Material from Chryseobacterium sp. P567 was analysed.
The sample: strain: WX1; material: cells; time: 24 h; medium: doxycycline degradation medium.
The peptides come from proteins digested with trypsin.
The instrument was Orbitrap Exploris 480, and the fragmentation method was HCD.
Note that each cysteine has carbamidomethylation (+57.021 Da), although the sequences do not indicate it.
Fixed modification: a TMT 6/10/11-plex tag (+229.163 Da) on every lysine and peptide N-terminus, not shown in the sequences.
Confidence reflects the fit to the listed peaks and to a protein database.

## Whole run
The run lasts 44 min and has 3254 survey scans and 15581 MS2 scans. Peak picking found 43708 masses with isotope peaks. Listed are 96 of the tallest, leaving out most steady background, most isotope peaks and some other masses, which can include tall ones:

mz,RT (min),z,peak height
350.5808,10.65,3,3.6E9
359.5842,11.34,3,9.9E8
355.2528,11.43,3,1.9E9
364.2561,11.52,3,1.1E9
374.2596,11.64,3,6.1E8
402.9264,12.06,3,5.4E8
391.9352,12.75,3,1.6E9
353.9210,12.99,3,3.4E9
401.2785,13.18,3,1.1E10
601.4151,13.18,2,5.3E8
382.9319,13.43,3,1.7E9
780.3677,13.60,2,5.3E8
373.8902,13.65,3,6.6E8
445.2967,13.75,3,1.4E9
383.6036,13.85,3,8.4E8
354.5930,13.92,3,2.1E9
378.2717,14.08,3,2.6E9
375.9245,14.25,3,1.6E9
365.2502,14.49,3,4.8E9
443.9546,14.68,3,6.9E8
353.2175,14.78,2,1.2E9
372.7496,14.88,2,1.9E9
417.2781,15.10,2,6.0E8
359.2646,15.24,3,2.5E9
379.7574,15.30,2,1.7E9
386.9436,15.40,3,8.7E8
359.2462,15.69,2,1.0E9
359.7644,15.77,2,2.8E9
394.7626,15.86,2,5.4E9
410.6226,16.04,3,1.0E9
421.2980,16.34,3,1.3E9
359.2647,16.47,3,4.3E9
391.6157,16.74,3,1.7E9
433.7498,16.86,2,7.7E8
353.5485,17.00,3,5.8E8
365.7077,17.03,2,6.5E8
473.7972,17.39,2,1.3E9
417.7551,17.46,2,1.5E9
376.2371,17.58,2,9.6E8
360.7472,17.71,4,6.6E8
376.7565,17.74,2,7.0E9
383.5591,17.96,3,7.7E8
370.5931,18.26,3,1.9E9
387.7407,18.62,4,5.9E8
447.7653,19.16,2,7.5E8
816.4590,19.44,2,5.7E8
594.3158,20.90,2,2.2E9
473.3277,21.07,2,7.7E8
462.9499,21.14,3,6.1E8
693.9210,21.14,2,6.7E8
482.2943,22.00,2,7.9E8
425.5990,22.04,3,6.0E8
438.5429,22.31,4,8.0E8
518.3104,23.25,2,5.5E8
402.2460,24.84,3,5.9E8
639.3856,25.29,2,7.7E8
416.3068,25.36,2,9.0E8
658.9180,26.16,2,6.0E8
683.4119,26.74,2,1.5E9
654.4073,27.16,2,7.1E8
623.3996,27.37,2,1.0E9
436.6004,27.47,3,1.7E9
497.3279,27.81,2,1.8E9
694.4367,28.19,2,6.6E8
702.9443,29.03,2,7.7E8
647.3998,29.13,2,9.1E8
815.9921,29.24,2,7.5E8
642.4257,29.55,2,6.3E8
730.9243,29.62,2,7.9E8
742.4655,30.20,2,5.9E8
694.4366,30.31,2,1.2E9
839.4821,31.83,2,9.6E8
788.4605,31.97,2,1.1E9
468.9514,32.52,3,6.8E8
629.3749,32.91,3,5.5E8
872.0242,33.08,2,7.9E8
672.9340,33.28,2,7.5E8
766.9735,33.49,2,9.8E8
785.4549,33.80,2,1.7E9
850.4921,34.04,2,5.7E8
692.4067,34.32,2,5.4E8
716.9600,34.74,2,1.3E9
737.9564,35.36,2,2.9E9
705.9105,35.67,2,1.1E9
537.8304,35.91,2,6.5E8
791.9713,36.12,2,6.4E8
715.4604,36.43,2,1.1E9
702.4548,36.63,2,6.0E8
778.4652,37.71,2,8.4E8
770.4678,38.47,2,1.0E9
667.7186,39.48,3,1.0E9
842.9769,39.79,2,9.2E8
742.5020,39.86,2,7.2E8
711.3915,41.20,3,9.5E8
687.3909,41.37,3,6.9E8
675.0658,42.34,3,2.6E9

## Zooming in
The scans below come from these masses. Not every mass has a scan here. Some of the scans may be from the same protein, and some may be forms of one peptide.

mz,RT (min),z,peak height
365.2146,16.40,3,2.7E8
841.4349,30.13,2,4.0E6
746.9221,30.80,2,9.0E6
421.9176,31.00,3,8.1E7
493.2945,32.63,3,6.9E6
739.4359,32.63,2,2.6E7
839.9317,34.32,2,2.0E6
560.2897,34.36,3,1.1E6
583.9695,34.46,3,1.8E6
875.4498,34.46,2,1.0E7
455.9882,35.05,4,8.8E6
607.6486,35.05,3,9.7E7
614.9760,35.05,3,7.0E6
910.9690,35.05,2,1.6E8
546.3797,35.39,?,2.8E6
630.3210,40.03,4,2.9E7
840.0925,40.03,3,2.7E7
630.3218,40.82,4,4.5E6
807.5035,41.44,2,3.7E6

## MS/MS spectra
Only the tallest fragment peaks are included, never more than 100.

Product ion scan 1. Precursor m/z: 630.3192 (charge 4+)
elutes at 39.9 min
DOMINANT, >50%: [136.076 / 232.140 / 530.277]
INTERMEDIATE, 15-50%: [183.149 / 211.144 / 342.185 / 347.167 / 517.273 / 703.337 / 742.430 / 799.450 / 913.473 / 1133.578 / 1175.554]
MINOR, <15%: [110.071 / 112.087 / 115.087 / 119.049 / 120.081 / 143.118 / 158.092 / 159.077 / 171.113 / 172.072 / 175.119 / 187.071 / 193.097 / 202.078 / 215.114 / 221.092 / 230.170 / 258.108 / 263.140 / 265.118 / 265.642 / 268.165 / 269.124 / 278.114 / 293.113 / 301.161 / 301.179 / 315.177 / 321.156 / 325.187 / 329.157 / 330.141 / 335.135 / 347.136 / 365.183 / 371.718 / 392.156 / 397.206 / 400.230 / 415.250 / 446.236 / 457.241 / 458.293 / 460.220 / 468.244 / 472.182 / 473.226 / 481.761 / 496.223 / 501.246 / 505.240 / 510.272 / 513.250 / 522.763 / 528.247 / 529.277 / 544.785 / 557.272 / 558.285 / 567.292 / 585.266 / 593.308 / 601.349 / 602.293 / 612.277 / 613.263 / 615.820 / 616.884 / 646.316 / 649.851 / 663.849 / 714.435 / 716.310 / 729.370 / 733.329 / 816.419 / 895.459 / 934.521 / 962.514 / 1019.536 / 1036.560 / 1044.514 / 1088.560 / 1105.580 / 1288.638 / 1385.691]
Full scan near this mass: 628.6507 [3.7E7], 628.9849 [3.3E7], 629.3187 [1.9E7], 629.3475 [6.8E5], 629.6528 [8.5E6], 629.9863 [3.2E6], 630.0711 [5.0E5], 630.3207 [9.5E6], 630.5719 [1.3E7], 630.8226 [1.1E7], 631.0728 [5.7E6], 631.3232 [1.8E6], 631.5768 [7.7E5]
Call: GQDVIGYGNPIMMPIGEAVN(deam)GR
Confidence: 99%
Close rivals: none
Protein: ATP synthase subunit beta (atpD, A0A411DN17, Chryseobacterium indologenes)
Annotated peaks: 530.277 [b3], 232.140 [y2], 136.076 [imm. Y], 183.149 [int. PI-CO], 913.473 [y9], 703.337 [y7], 799.450 [b6], 347.167 [y3], 1133.578 [b9], 742.430 [b5], 211.144 [int. PI], 517.273 [y5], 1175.554 [y11], 342.185 [int. PIM], 1044.514 [y10], 446.236 [y4], 193.097 [int. GY-CO], 175.119 [y1], 816.419 [y8], 1019.536 [b8], 221.092 [int. GY], 457.241 [y9(2+)], 415.250 [b2], 330.141 [y3-NH3], 962.514 [b7], 392.156 [int. GYGN], 646.316 [y6], 187.071 [int. GE], 335.135 [int. YGN], 1385.691 [y13], 258.108 [int. GEA], 158.092 [y1-NH3], 268.165 [int. PIG], 269.124 [int. GNP], 397.206 [int. PIGE], 473.226 [int. PIMM], 714.435 [a5], 325.187 [int. NPI], 278.114 [int. GYG], 329.157 [y3-H2O], 895.459 [y9-H2O], 159.077 [int. GE-CO], 1288.638 [y12], 230.170 [cleaved tag], 215.114 [y2-NH3], 171.113 [int. IG], 513.250 [b3-NH3], 172.072 [int. GN], 143.118 [int. IG-CO], 934.521 [a7], 112.087 [imm. R-NH3], 1105.580 [a9], 468.244 [int. PIGEA], 522.763 [y10(2+)]

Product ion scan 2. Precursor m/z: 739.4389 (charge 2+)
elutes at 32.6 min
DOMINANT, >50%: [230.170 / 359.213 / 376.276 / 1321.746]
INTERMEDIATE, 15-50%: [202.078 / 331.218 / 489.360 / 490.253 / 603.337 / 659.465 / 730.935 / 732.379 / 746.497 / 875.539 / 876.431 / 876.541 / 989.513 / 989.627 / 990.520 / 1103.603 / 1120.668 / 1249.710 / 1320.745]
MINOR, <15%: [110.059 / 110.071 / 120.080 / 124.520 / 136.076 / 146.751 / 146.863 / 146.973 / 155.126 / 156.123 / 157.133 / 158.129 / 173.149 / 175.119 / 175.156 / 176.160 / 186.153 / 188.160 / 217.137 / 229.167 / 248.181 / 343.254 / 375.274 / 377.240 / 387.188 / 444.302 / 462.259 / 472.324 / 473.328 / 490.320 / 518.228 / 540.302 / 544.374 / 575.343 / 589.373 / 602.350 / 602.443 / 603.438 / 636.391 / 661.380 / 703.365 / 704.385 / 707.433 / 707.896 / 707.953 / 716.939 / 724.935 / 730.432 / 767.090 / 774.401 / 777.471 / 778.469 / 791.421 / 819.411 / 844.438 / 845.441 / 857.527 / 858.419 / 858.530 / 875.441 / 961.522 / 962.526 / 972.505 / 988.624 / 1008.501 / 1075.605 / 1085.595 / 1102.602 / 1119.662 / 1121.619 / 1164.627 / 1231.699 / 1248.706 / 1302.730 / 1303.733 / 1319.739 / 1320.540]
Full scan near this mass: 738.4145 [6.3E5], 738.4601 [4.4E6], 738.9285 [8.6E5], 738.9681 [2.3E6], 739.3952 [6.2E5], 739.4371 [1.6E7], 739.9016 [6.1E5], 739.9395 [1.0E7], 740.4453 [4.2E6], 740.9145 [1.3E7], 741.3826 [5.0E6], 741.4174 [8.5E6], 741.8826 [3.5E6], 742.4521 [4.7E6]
Call: EMLESGIIK
Confidence: 99%
Close rivals: none
Protein: ATP synthase subunit beta (atpD, A0A411DN17, Chryseobacterium indologenes)
Annotated peaks: 230.170 [cleaved tag], 376.276 [y1], 359.213 [b1], 490.253 [b2], 732.379 [b4], 489.360 [y2], 746.497 [y5], 876.431 [b6], 603.337 [b3], 331.218 [a1], 989.513 [b7], 875.539 [y6], 659.465 [y4], 819.411 [b5], 1102.602 [b8], 962.526 [a7 13C], 988.624 [y7], 575.343 [a3], 462.259 [a2], 961.522 [a7], 1119.662 [y8], 602.443 [y3], 704.385 [a4], 858.419 [b6-H2O], 791.421 [a5], 857.527 [y6-H2O], 387.188 [int. LESG], 730.432 [parent-H2O(2+)]

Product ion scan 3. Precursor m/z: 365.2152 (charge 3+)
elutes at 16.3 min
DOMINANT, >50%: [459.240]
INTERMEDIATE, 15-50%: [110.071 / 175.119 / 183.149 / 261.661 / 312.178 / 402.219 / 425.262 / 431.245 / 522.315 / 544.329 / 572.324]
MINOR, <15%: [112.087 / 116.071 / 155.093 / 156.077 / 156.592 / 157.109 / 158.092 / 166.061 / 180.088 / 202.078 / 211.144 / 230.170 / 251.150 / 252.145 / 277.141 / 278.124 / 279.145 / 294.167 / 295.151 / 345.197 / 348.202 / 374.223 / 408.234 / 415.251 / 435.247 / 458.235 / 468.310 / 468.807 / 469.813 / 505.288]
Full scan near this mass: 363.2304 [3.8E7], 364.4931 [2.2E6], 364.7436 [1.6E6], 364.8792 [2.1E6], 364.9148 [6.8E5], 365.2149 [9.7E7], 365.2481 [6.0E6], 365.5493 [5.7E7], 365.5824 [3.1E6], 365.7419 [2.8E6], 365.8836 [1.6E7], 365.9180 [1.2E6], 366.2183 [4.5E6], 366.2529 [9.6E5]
Call: DGGLPIHR
Confidence: 99%
Close rivals: none
Protein: ATP synthase subunit beta (atpD, A0A411DN17, Chryseobacterium indologenes)
Annotated peaks: 459.240 [b3], 522.315 [y4], 312.178 [y2], 544.329 [a4], 425.262 [y3], 175.119 [y1], 572.324 [b4], 431.245 [a3], 261.661 [y4(2+)], 402.219 [b2], 183.149 [int. LP-CO], 110.071 [imm. H], 295.151 [y2-NH3], 230.170 [cleaved tag], 505.288 [y4-NH3], 345.197 [b1], 294.167 [y2-H2O], 158.092 [y1-NH3], 156.592 [y2(2+)], 251.150 [int. IH], 348.202 [int. PIH], 408.234 [y3-NH3], 211.144 [int. LP], 374.223 [a2], 112.087 [imm. R-NH3], 157.109 [y1-H2O]

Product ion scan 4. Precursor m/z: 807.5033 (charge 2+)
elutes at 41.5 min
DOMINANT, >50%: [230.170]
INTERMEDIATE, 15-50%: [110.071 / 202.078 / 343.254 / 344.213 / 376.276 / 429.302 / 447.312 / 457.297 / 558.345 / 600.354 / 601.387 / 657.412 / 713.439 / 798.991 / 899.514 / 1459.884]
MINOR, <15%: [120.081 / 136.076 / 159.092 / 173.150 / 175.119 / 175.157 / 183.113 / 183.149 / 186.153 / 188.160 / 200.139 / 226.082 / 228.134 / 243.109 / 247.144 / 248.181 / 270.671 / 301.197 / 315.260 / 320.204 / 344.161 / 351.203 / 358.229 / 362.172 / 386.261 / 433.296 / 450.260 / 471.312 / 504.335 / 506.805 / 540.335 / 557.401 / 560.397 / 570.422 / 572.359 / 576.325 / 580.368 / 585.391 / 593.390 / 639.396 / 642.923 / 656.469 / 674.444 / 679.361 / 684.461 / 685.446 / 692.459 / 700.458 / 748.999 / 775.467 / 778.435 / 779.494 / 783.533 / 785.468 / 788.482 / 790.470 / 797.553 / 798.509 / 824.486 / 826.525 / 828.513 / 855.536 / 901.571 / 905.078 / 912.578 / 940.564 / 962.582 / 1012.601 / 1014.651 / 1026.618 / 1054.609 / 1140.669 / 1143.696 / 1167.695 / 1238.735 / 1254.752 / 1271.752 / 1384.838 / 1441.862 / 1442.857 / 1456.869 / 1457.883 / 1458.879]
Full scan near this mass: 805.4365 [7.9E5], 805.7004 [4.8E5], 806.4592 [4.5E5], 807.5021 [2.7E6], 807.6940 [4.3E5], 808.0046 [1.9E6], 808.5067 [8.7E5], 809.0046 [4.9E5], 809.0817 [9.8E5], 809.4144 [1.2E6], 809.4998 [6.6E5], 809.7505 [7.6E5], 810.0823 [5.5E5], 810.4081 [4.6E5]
Call: IQELINNIAK
Confidence: 99%
Close rivals: none
Protein: ATP synthase subunit beta (atpD, A0A411DN17, Chryseobacterium indologenes)
Annotated peaks: 230.170 [cleaved tag], 376.276 [y1], 429.302 [y2-H2O], 447.312 [y2], 657.412 [y4-NH3], 600.354 [b3], 343.254 [b1], 713.439 [b4], 798.991 [parent-NH3(2+)], 788.482 [y5], 315.260 [a1], 826.525 [b5], 1271.752 [y9], 1054.609 [b7], 471.312 [b2], 685.446 [a4], 940.564 [b6], 901.571 [y6], 1167.695 [b8], 674.444 [y4], 1014.651 [y7], 560.397 [y3], 1238.735 [b9], 1026.618 [a7], 1143.696 [y8]

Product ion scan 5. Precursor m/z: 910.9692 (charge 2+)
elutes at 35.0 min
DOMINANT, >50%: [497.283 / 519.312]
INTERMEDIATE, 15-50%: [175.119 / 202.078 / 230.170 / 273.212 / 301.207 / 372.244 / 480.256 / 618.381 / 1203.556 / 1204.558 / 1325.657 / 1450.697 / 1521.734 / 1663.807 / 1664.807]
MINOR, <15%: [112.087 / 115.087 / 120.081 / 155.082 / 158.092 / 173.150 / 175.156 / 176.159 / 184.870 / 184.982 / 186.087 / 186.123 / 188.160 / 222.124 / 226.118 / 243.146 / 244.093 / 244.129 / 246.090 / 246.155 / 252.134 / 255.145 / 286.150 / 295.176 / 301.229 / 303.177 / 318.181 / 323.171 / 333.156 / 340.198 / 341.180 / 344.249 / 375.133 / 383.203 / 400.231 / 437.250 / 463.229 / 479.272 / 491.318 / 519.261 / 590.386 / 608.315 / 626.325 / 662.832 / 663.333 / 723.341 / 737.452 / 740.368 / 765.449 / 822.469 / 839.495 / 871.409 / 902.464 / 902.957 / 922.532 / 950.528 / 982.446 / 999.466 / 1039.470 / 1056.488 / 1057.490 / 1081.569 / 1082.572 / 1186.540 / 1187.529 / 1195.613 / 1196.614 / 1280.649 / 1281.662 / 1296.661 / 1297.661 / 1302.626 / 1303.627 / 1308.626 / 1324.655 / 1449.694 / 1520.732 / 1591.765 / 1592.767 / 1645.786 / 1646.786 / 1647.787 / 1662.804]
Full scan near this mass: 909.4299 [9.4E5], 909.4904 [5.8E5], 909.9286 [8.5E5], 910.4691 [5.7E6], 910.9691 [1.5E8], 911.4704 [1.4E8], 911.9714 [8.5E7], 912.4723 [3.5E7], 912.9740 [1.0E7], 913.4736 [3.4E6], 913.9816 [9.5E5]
Call: AAFVFGQMNEPPGAR
Confidence: 99%
Close rivals: none
Protein: ATP synthase subunit beta (atpD, A0A411DN17, Chryseobacterium indologenes)
Annotated peaks: 497.283 [y5], 519.312 [b3], 372.244 [b2], 230.170 [cleaved tag], 618.381 [b4], 301.207 [b1], 480.256 [y5-NH3], 273.212 [a1], 175.119 [y1], 1203.556 [y11], 765.449 [b5], 1057.490 [y10 13C], 1056.488 [y10], 344.249 [a2], 491.318 [a3], 950.528 [b7], 1324.655 [b10], 1196.614 [b9 13C], 1302.626 [y12], 383.203 [y4-NH3], 590.386 [a4], 822.469 [b6], 1195.613 [b9], 1449.694 [y13], 400.231 [y4], 1520.732 [y14], 120.081 [imm. F], 323.171 [int. PPGA], 1081.569 [b8], 871.409 [y8], 740.368 [y7], 626.325 [y6], 922.532 [a7], 226.118 [int. PGA], 1296.661 [a10], 999.466 [y9], 333.156 [int. FGQ], 737.452 [a5], 158.092 [y1-NH3], 112.087 [imm. R-NH3], 252.134 [int. PPG], 244.093 [int. NE], 303.177 [y3], 723.341 [y7-NH3], 246.090 [int. MN], 286.150 [y3-NH3], 186.087 [int. GQ], 375.133 [int. MNE], 608.315 [y6-H2O], 155.082 [int. PG], 1186.540 [y11-NH3], 982.446 [y9-NH3], 246.155 [y2], 1039.470 [y10-NH3], 318.181 [int. AFV]

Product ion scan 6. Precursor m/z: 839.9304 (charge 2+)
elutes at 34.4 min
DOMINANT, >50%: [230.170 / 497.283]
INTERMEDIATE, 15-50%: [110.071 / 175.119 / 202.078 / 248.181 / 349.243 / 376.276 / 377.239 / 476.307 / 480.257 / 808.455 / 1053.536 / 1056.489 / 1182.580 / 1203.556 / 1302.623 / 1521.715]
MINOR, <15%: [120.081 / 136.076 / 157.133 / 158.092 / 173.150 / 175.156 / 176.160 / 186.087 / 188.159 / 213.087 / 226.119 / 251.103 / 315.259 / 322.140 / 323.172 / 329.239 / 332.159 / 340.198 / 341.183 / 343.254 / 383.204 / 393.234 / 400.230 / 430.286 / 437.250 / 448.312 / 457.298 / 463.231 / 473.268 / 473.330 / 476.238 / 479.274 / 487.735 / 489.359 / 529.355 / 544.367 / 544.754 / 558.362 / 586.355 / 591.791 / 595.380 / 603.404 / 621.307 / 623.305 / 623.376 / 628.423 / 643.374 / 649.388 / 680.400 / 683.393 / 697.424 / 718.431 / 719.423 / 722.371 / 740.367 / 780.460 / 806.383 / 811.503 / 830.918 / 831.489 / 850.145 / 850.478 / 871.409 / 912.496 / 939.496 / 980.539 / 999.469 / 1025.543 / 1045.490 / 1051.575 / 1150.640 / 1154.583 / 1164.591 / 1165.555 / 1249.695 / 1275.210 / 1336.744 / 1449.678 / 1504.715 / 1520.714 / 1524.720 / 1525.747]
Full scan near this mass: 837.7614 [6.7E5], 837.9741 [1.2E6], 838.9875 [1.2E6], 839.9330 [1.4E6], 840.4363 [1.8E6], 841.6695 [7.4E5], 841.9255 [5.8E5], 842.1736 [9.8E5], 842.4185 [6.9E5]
Against scan 5, the neutral mass is about 142.08 Da lighter. Shared peaks include scan 5's y4, y5, y7, y8, y9, y10, y11 and y12. Shifted by that mass: scan 5's b3 to 377.239 (b1 here), b4 to 476.307 (b2 here), b5 to 623.376 (b3 here), b6 to 680.400 (b4 here), b7 to 808.455 (b5 here).
Call: FVFGQMNEPPGAR
Confidence: 99%
Close rivals: none
Protein: ATP synthase subunit beta (atpD, A0A411DN17, Chryseobacterium indologenes)
Annotated peaks: 497.283 [y5], 230.170 [cleaved tag], 377.239 [b1], 1182.580 [b8], 476.307 [b2], 1203.556 [y11], 480.257 [y5-NH3], 1302.623 [y12], 349.243 [a1], 175.119 [y1], 808.455 [b5], 1053.536 [b7], 1056.489 [y10], 623.376 [b3], 1154.583 [a8], 448.312 [a2], 939.496 [b6], 680.400 [b4], 383.204 [y4-NH3], 120.081 [imm. F], 871.409 [y8], 740.367 [y7], 400.230 [y4], 780.460 [a5], 323.172 [int. PPGA], 595.380 [a3], 1165.555 [b8-NH3], 999.469 [y9], 158.092 [y1-NH3], 226.119 [int. PGA], 186.087 [int. GQ], 1025.543 [a7]

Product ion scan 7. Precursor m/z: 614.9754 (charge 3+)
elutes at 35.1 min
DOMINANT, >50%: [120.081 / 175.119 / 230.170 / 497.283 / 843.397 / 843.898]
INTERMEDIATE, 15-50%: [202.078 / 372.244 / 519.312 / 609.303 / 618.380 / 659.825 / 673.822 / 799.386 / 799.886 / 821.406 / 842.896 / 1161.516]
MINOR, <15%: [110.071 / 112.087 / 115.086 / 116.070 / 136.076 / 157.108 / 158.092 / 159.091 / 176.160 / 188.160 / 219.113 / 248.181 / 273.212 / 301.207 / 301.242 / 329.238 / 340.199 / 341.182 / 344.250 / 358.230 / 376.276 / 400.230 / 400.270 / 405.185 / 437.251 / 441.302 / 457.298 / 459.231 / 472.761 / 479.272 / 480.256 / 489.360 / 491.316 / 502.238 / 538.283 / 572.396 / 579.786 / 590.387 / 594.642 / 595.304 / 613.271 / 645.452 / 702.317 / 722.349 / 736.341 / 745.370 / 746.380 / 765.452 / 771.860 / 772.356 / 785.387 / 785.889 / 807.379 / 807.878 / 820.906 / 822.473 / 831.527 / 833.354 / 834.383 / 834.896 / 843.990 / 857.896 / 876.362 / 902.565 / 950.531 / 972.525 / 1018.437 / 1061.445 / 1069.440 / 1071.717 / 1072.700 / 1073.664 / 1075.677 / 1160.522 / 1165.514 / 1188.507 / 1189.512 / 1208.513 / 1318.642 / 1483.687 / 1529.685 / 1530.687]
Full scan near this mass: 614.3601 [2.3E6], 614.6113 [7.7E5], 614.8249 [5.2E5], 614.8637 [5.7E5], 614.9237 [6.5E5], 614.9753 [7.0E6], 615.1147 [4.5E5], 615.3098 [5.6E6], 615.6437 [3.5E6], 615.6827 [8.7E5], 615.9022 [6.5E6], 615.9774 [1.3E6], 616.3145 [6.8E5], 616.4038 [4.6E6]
Relative to scan 5, the neutral mass is about 21.98 Da heavier. Shared peaks include that scan's b3, b4, b5, b6, b7, y1, y4 and y5.
Call: AAFVFGQMNEPPGAR + a sodium ion in place of a proton (+21.982 Da) (site open)
Confidence: 90%
Close rivals: none
Protein: ATP synthase subunit beta (atpD, A0A411DN17, Chryseobacterium indologenes)
Annotated peaks: 497.283 [y5], 175.119 [y1], 230.170 [cleaved tag], 120.081 [imm. F], 519.312 [b3], 618.380 [b4], 609.303 [parent-NH3(3+)], 372.244 [b2], 301.207 [b1], 772.356 [y14(2+) 13C], 1061.445 [y10-NH3], 273.212 [a1], 112.087 [imm. R-NH3], 480.256 [y5-NH3], 1208.513 [y11-NH3], 771.860 [y14(2+)], 158.092 [y1-NH3], 736.341 [y13(2+)], 822.473 [b6], 876.362 [y8-NH3], 765.452 [b5], 590.387 [a4], 400.230 [y4], 950.531 [b7], 613.271 [y11(2+)], 491.316 [a3], 344.250 [a2], 157.108 [y1-H2O]

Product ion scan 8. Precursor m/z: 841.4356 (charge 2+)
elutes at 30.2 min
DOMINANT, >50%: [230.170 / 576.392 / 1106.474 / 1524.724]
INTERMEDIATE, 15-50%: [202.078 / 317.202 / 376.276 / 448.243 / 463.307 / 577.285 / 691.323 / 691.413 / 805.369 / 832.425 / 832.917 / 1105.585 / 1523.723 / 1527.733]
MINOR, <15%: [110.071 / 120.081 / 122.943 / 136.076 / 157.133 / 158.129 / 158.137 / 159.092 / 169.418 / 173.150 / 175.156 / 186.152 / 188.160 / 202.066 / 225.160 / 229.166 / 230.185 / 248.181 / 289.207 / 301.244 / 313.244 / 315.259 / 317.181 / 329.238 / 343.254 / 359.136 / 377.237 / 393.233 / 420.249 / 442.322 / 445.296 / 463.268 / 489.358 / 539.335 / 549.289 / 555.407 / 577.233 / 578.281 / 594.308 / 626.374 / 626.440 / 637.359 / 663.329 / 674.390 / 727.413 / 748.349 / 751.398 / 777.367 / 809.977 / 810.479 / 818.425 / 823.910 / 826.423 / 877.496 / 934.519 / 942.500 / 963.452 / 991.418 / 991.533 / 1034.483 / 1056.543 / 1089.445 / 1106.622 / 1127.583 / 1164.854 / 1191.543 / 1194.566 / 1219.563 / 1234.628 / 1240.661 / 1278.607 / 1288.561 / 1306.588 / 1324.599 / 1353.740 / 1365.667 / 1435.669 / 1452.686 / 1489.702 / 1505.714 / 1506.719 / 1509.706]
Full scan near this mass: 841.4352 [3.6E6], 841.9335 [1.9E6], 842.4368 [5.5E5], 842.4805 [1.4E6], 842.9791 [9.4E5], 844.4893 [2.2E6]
Call: SMENGGWDLSK
Confidence: 99%
Close rivals: none
Protein: ATP synthase subunit beta (atpD, A0A411DN17, Chryseobacterium indologenes)
Annotated peaks: 230.170 [cleaved tag], 1106.474 [b8], 576.392 [y3], 376.276 [y1], 832.917 [parent-NH3(2+)], 463.307 [y2], 577.285 [b3], 317.202 [b1], 832.425 [parent-H2O(2+)], 691.413 [y4], 1105.585 [y8], 691.323 [b4], 805.369 [b6], 448.243 [b2], 1219.563 [b9], 991.533 [y7], 934.519 [y6], 549.289 [a3], 1365.667 [y10], 748.349 [b5], 1306.588 [b10], 1234.628 [y9], 289.207 [a1], 877.496 [y5], 420.249 [a2], 1089.445 [b8-NH3], 663.329 [a4], 159.092 [imm. W], 674.390 [y4-NH3], 445.296 [y2-H2O], 359.136 [int. GWD]

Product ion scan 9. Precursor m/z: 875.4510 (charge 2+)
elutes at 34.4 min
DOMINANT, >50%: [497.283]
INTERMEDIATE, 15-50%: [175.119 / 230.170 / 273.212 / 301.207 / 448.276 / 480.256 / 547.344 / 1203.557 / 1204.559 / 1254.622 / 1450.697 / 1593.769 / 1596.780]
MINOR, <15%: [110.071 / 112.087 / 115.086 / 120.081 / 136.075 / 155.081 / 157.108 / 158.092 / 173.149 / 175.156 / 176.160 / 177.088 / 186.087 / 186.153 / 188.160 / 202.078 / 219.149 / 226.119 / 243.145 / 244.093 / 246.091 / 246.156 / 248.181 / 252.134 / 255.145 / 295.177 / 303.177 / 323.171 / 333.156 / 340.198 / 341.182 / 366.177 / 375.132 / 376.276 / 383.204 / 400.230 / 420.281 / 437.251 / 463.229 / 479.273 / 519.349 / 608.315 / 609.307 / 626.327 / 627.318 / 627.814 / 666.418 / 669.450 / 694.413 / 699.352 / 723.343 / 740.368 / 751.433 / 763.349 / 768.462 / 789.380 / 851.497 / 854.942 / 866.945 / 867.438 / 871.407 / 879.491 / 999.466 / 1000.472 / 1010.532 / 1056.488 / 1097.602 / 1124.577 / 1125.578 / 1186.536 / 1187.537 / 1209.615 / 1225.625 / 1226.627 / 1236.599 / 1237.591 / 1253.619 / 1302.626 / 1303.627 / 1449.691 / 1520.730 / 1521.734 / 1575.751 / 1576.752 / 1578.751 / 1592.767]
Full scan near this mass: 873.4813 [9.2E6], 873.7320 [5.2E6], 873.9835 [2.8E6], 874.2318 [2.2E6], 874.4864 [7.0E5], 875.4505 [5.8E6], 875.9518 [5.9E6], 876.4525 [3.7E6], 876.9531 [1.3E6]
Relative to scan 5, the neutral mass is about 71.04 Da lighter. Recurring here: that scan's y6, y7, y8, y9, y10, y11, y12 and y13. Moved by the same mass: scan 5's b3 to 448.276 (b2 here), b4 to 547.344 (b3 here), b5 to 694.413 (b4 here), b6 to 751.433 (b5 here), b7 to 879.491 (b6 here).
Call: AFVFGQMNEPPGAR
Confidence: 99%
Close rivals: none
Protein: ATP synthase subunit beta (atpD, A0A411DN17, Chryseobacterium indologenes)
Annotated peaks: 497.283 [y5], 230.170 [cleaved tag], 448.276 [b2], 301.207 [b1], 547.344 [b3], 480.256 [y5-NH3], 273.212 [a1], 175.119 [y1], 1203.557 [y11], 879.491 [b6], 694.413 [b4], 1056.488 [y10], 1253.619 [b9], 420.281 [a2], 519.349 [a3], 383.204 [y4-NH3], 751.433 [b5], 1124.577 [b8], 1302.626 [y12], 1010.532 [b7], 1449.691 [y13], 120.081 [imm. F], 400.230 [y4], 866.945 [parent-NH3(2+)], 1225.625 [a9], 323.171 [int. PPGA], 851.497 [a6], 626.327 [y6], 871.407 [y8], 740.368 [y7], 666.418 [a4], 158.092 [y1-NH3], 226.119 [int. PGA], 333.156 [int. FGQ], 252.134 [int. PPG], 999.466 [y9], 112.087 [imm. R-NH3], 155.081 [int. PG], 723.343 [y7-NH3], 246.156 [y2], 244.093 [int. NE], 303.177 [y3], 1236.599 [b9-NH3], 375.132 [int. MNE], 186.087 [int. GQ], 157.108 [y1-H2O], 608.315 [y6-H2O], 246.091 [int. MN], 1187.537 [y11-NH3 13C], 1186.536 [y11-NH3]

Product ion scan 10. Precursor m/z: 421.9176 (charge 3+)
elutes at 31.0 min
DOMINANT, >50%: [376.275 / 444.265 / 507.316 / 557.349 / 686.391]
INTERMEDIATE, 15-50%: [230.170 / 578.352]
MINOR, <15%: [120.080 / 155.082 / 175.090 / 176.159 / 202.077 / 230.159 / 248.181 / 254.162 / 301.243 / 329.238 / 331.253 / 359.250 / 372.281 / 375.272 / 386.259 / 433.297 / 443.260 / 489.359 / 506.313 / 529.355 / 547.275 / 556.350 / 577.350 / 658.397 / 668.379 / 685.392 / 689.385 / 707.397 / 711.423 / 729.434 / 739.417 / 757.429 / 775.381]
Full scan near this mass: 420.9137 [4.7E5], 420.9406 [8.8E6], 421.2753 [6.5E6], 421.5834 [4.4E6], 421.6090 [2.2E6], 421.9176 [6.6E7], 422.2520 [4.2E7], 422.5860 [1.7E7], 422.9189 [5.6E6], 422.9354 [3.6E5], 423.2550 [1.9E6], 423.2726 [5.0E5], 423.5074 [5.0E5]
Call: VDLEAMK
Confidence: 98%
Close rivals: none
Protein: ATP synthase subunit beta (atpD, A0A411DN17, Chryseobacterium indologenes)
Annotated peaks: 444.265 [b2], 376.275 [y1], 686.391 [b4], 557.349 [b3], 507.316 [y2], 578.352 [y3], 230.170 [cleaved tag], 658.397 [a4], 757.429 [b5], 329.238 [b1], 529.355 [a3], 689.385 [y4-H2O], 254.162 [y2(2+)], 301.243 [a1], 729.434 [a5], 359.250 [y1-NH3], 707.397 [y4], 668.379 [b4-H2O], 739.417 [b5-H2O]

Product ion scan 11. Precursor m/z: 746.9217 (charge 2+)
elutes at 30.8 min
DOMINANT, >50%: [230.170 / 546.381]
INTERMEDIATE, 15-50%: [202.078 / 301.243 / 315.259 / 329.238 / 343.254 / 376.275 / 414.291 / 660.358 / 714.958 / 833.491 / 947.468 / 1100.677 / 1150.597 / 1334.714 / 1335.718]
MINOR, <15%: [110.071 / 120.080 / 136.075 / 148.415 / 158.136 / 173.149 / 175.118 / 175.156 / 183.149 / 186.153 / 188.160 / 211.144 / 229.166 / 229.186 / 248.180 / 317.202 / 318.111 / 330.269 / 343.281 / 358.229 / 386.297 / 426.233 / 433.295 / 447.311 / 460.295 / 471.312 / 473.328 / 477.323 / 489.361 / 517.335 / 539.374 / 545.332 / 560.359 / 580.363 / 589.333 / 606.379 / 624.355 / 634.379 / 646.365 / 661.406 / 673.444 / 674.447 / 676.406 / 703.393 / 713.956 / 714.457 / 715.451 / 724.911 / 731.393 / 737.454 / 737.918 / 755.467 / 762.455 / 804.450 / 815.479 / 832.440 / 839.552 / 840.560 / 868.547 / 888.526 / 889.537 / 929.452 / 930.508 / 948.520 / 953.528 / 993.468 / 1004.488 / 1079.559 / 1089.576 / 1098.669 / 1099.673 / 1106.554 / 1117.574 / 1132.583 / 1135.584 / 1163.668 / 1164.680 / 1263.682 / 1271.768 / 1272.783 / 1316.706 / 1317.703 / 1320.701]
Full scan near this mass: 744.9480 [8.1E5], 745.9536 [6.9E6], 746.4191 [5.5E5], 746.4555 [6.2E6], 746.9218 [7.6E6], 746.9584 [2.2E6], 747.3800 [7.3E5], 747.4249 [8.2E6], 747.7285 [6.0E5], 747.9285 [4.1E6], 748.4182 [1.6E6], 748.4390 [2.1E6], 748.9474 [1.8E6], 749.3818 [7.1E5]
Call: IAMDATDGLK
Confidence: 90%
Close rivals: none
Protein: ATP synthase subunit beta (atpD, A0A411DN17, Chryseobacterium indologenes)
Annotated peaks: 230.170 [cleaved tag], 546.381 [y3], 660.358 [b4], 343.254 [b1], 376.275 [y1], 947.468 [b7], 833.491 [y6], 1150.597 [y9], 315.259 [a1], 414.291 [b2], 1079.559 [y8], 948.520 [y7], 1117.574 [b9], 545.332 [b3], 1004.488 [b8], 762.455 [y5], 731.393 [b5], 737.918 [parent-H2O(2+)], 661.406 [y4], 832.440 [b6], 1089.576 [a9], 489.361 [y2], 386.297 [a2], 804.450 [a6], 929.452 [b7-H2O], 1132.583 [y9-H2O], 517.335 [a3], 815.479 [y6-H2O], 930.508 [y7-H2O], 318.111 [int. AMD]

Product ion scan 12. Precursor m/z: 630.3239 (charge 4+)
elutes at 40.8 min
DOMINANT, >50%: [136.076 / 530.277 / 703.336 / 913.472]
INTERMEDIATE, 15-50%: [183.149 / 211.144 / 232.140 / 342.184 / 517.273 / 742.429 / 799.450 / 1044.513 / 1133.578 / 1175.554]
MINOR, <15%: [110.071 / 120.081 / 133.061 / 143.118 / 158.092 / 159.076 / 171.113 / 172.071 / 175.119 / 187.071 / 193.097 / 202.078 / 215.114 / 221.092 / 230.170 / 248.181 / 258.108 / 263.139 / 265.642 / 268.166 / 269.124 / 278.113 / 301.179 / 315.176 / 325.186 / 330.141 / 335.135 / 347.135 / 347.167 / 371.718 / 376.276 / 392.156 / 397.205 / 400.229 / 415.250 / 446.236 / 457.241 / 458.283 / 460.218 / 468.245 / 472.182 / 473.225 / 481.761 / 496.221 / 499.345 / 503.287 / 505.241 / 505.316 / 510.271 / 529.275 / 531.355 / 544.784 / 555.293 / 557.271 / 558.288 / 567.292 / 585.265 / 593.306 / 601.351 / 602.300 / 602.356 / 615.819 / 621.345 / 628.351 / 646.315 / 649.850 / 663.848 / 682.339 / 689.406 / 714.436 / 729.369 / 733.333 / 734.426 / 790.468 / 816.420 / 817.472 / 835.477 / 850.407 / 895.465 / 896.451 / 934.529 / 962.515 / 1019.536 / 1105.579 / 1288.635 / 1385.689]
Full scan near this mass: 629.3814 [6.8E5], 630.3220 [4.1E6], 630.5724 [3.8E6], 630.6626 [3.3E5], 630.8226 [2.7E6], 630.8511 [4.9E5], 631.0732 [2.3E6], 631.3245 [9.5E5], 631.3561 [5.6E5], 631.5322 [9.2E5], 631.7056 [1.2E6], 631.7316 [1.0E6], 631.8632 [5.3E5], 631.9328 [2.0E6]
Same precursor as scan 1. Shared peaks include that scan's y7, y8, y9, y9(2+), y10, y11, y12 and y13.
Call: GQDVIGYGNPIMMPIGEAVN(deam)GR
Confidence: 99%
Close rivals: none
Protein: ATP synthase subunit beta (atpD, A0A411DN17, Chryseobacterium indologenes)
Annotated peaks: 530.277 [b3], 913.472 [y9], 136.076 [imm. Y], 703.336 [y7], 232.140 [y2], 183.149 [int. PI-CO], 799.450 [b6], 1133.578 [b9], 742.429 [b5], 211.144 [int. PI], 517.273 [y5], 1175.554 [y11], 1044.513 [y10], 342.184 [int. PIM], 816.420 [y8], 193.097 [int. GY-CO], 446.236 [y4], 230.170 [cleaved tag], 347.167 [y3], 457.241 [y9(2+)], 1019.536 [b8], 175.119 [y1], 221.092 [int. GY], 415.250 [b2], 1385.689 [y13], 646.315 [y6], 392.156 [int. GYGN], 187.071 [int. GE], 962.515 [b7], 335.135 [int. YGN], 258.108 [int. GEA], 158.092 [y1-NH3], 159.076 [int. GE-CO], 268.166 [int. PIG], 330.141 [y3-NH3], 278.113 [int. GYG], 896.451 [y9-NH3], 143.118 [int. IG-CO], 269.124 [int. GNP], 1288.635 [y12], 397.205 [int. PIGE], 714.436 [a5], 325.186 [int. NPI], 895.465 [y9-H2O], 172.071 [int. GN], 473.225 [int. PIMM], 468.245 [int. PIGEA], 215.114 [y2-NH3], 171.113 [int. IG], 1105.579 [a9]

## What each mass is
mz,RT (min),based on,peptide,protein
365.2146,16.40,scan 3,DGGLPIHR,atpD
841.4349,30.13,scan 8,SMENGGWDLSK,atpD
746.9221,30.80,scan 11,IAMDATDGLK,atpD
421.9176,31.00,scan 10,VDLEAMK,atpD
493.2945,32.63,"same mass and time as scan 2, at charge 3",EMLESGIIK,atpD
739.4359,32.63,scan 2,EMLESGIIK,atpD
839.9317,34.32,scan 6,FVFGQMNEPPGAR,atpD
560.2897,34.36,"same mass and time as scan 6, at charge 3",FVFGQMNEPPGAR,atpD
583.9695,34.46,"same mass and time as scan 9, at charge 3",AFVFGQMNEPPGAR,atpD
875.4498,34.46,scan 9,AFVFGQMNEPPGAR,atpD
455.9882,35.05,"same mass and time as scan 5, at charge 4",AAFVFGQMNEPPGAR,atpD
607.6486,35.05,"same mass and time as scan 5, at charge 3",AAFVFGQMNEPPGAR,atpD
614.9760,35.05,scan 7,"AAFVFGQMNEPPGAR plus a sodium ion in place of a proton (+21.982 Da), site not determined",atpD
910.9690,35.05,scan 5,AAFVFGQMNEPPGAR,atpD
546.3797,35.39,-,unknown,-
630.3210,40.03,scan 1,GQDVIGYGNPIMMPIGEAVN(deam)GR,atpD
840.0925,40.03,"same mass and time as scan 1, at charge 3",GQDVIGYGNPIMMPIGEAVN(deam)GR,atpD
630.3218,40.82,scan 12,GQDVIGYGNPIMMPIGEAVN(deam)GR,atpD
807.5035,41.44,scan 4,IQELINNIAK,atpD

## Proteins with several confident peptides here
- Scans 1, 2, 3, 4, 5, 6, 7, 8, 9, 10, 11 and 12: 10 peptides of ATP synthase subunit beta (atpD, A0A411DN17, Chryseobacterium indologenes). These scans cover residues 60-69, 71-92, 110-117, 165-174, 198-206, 214-231 and 235-249 of its 502 residues.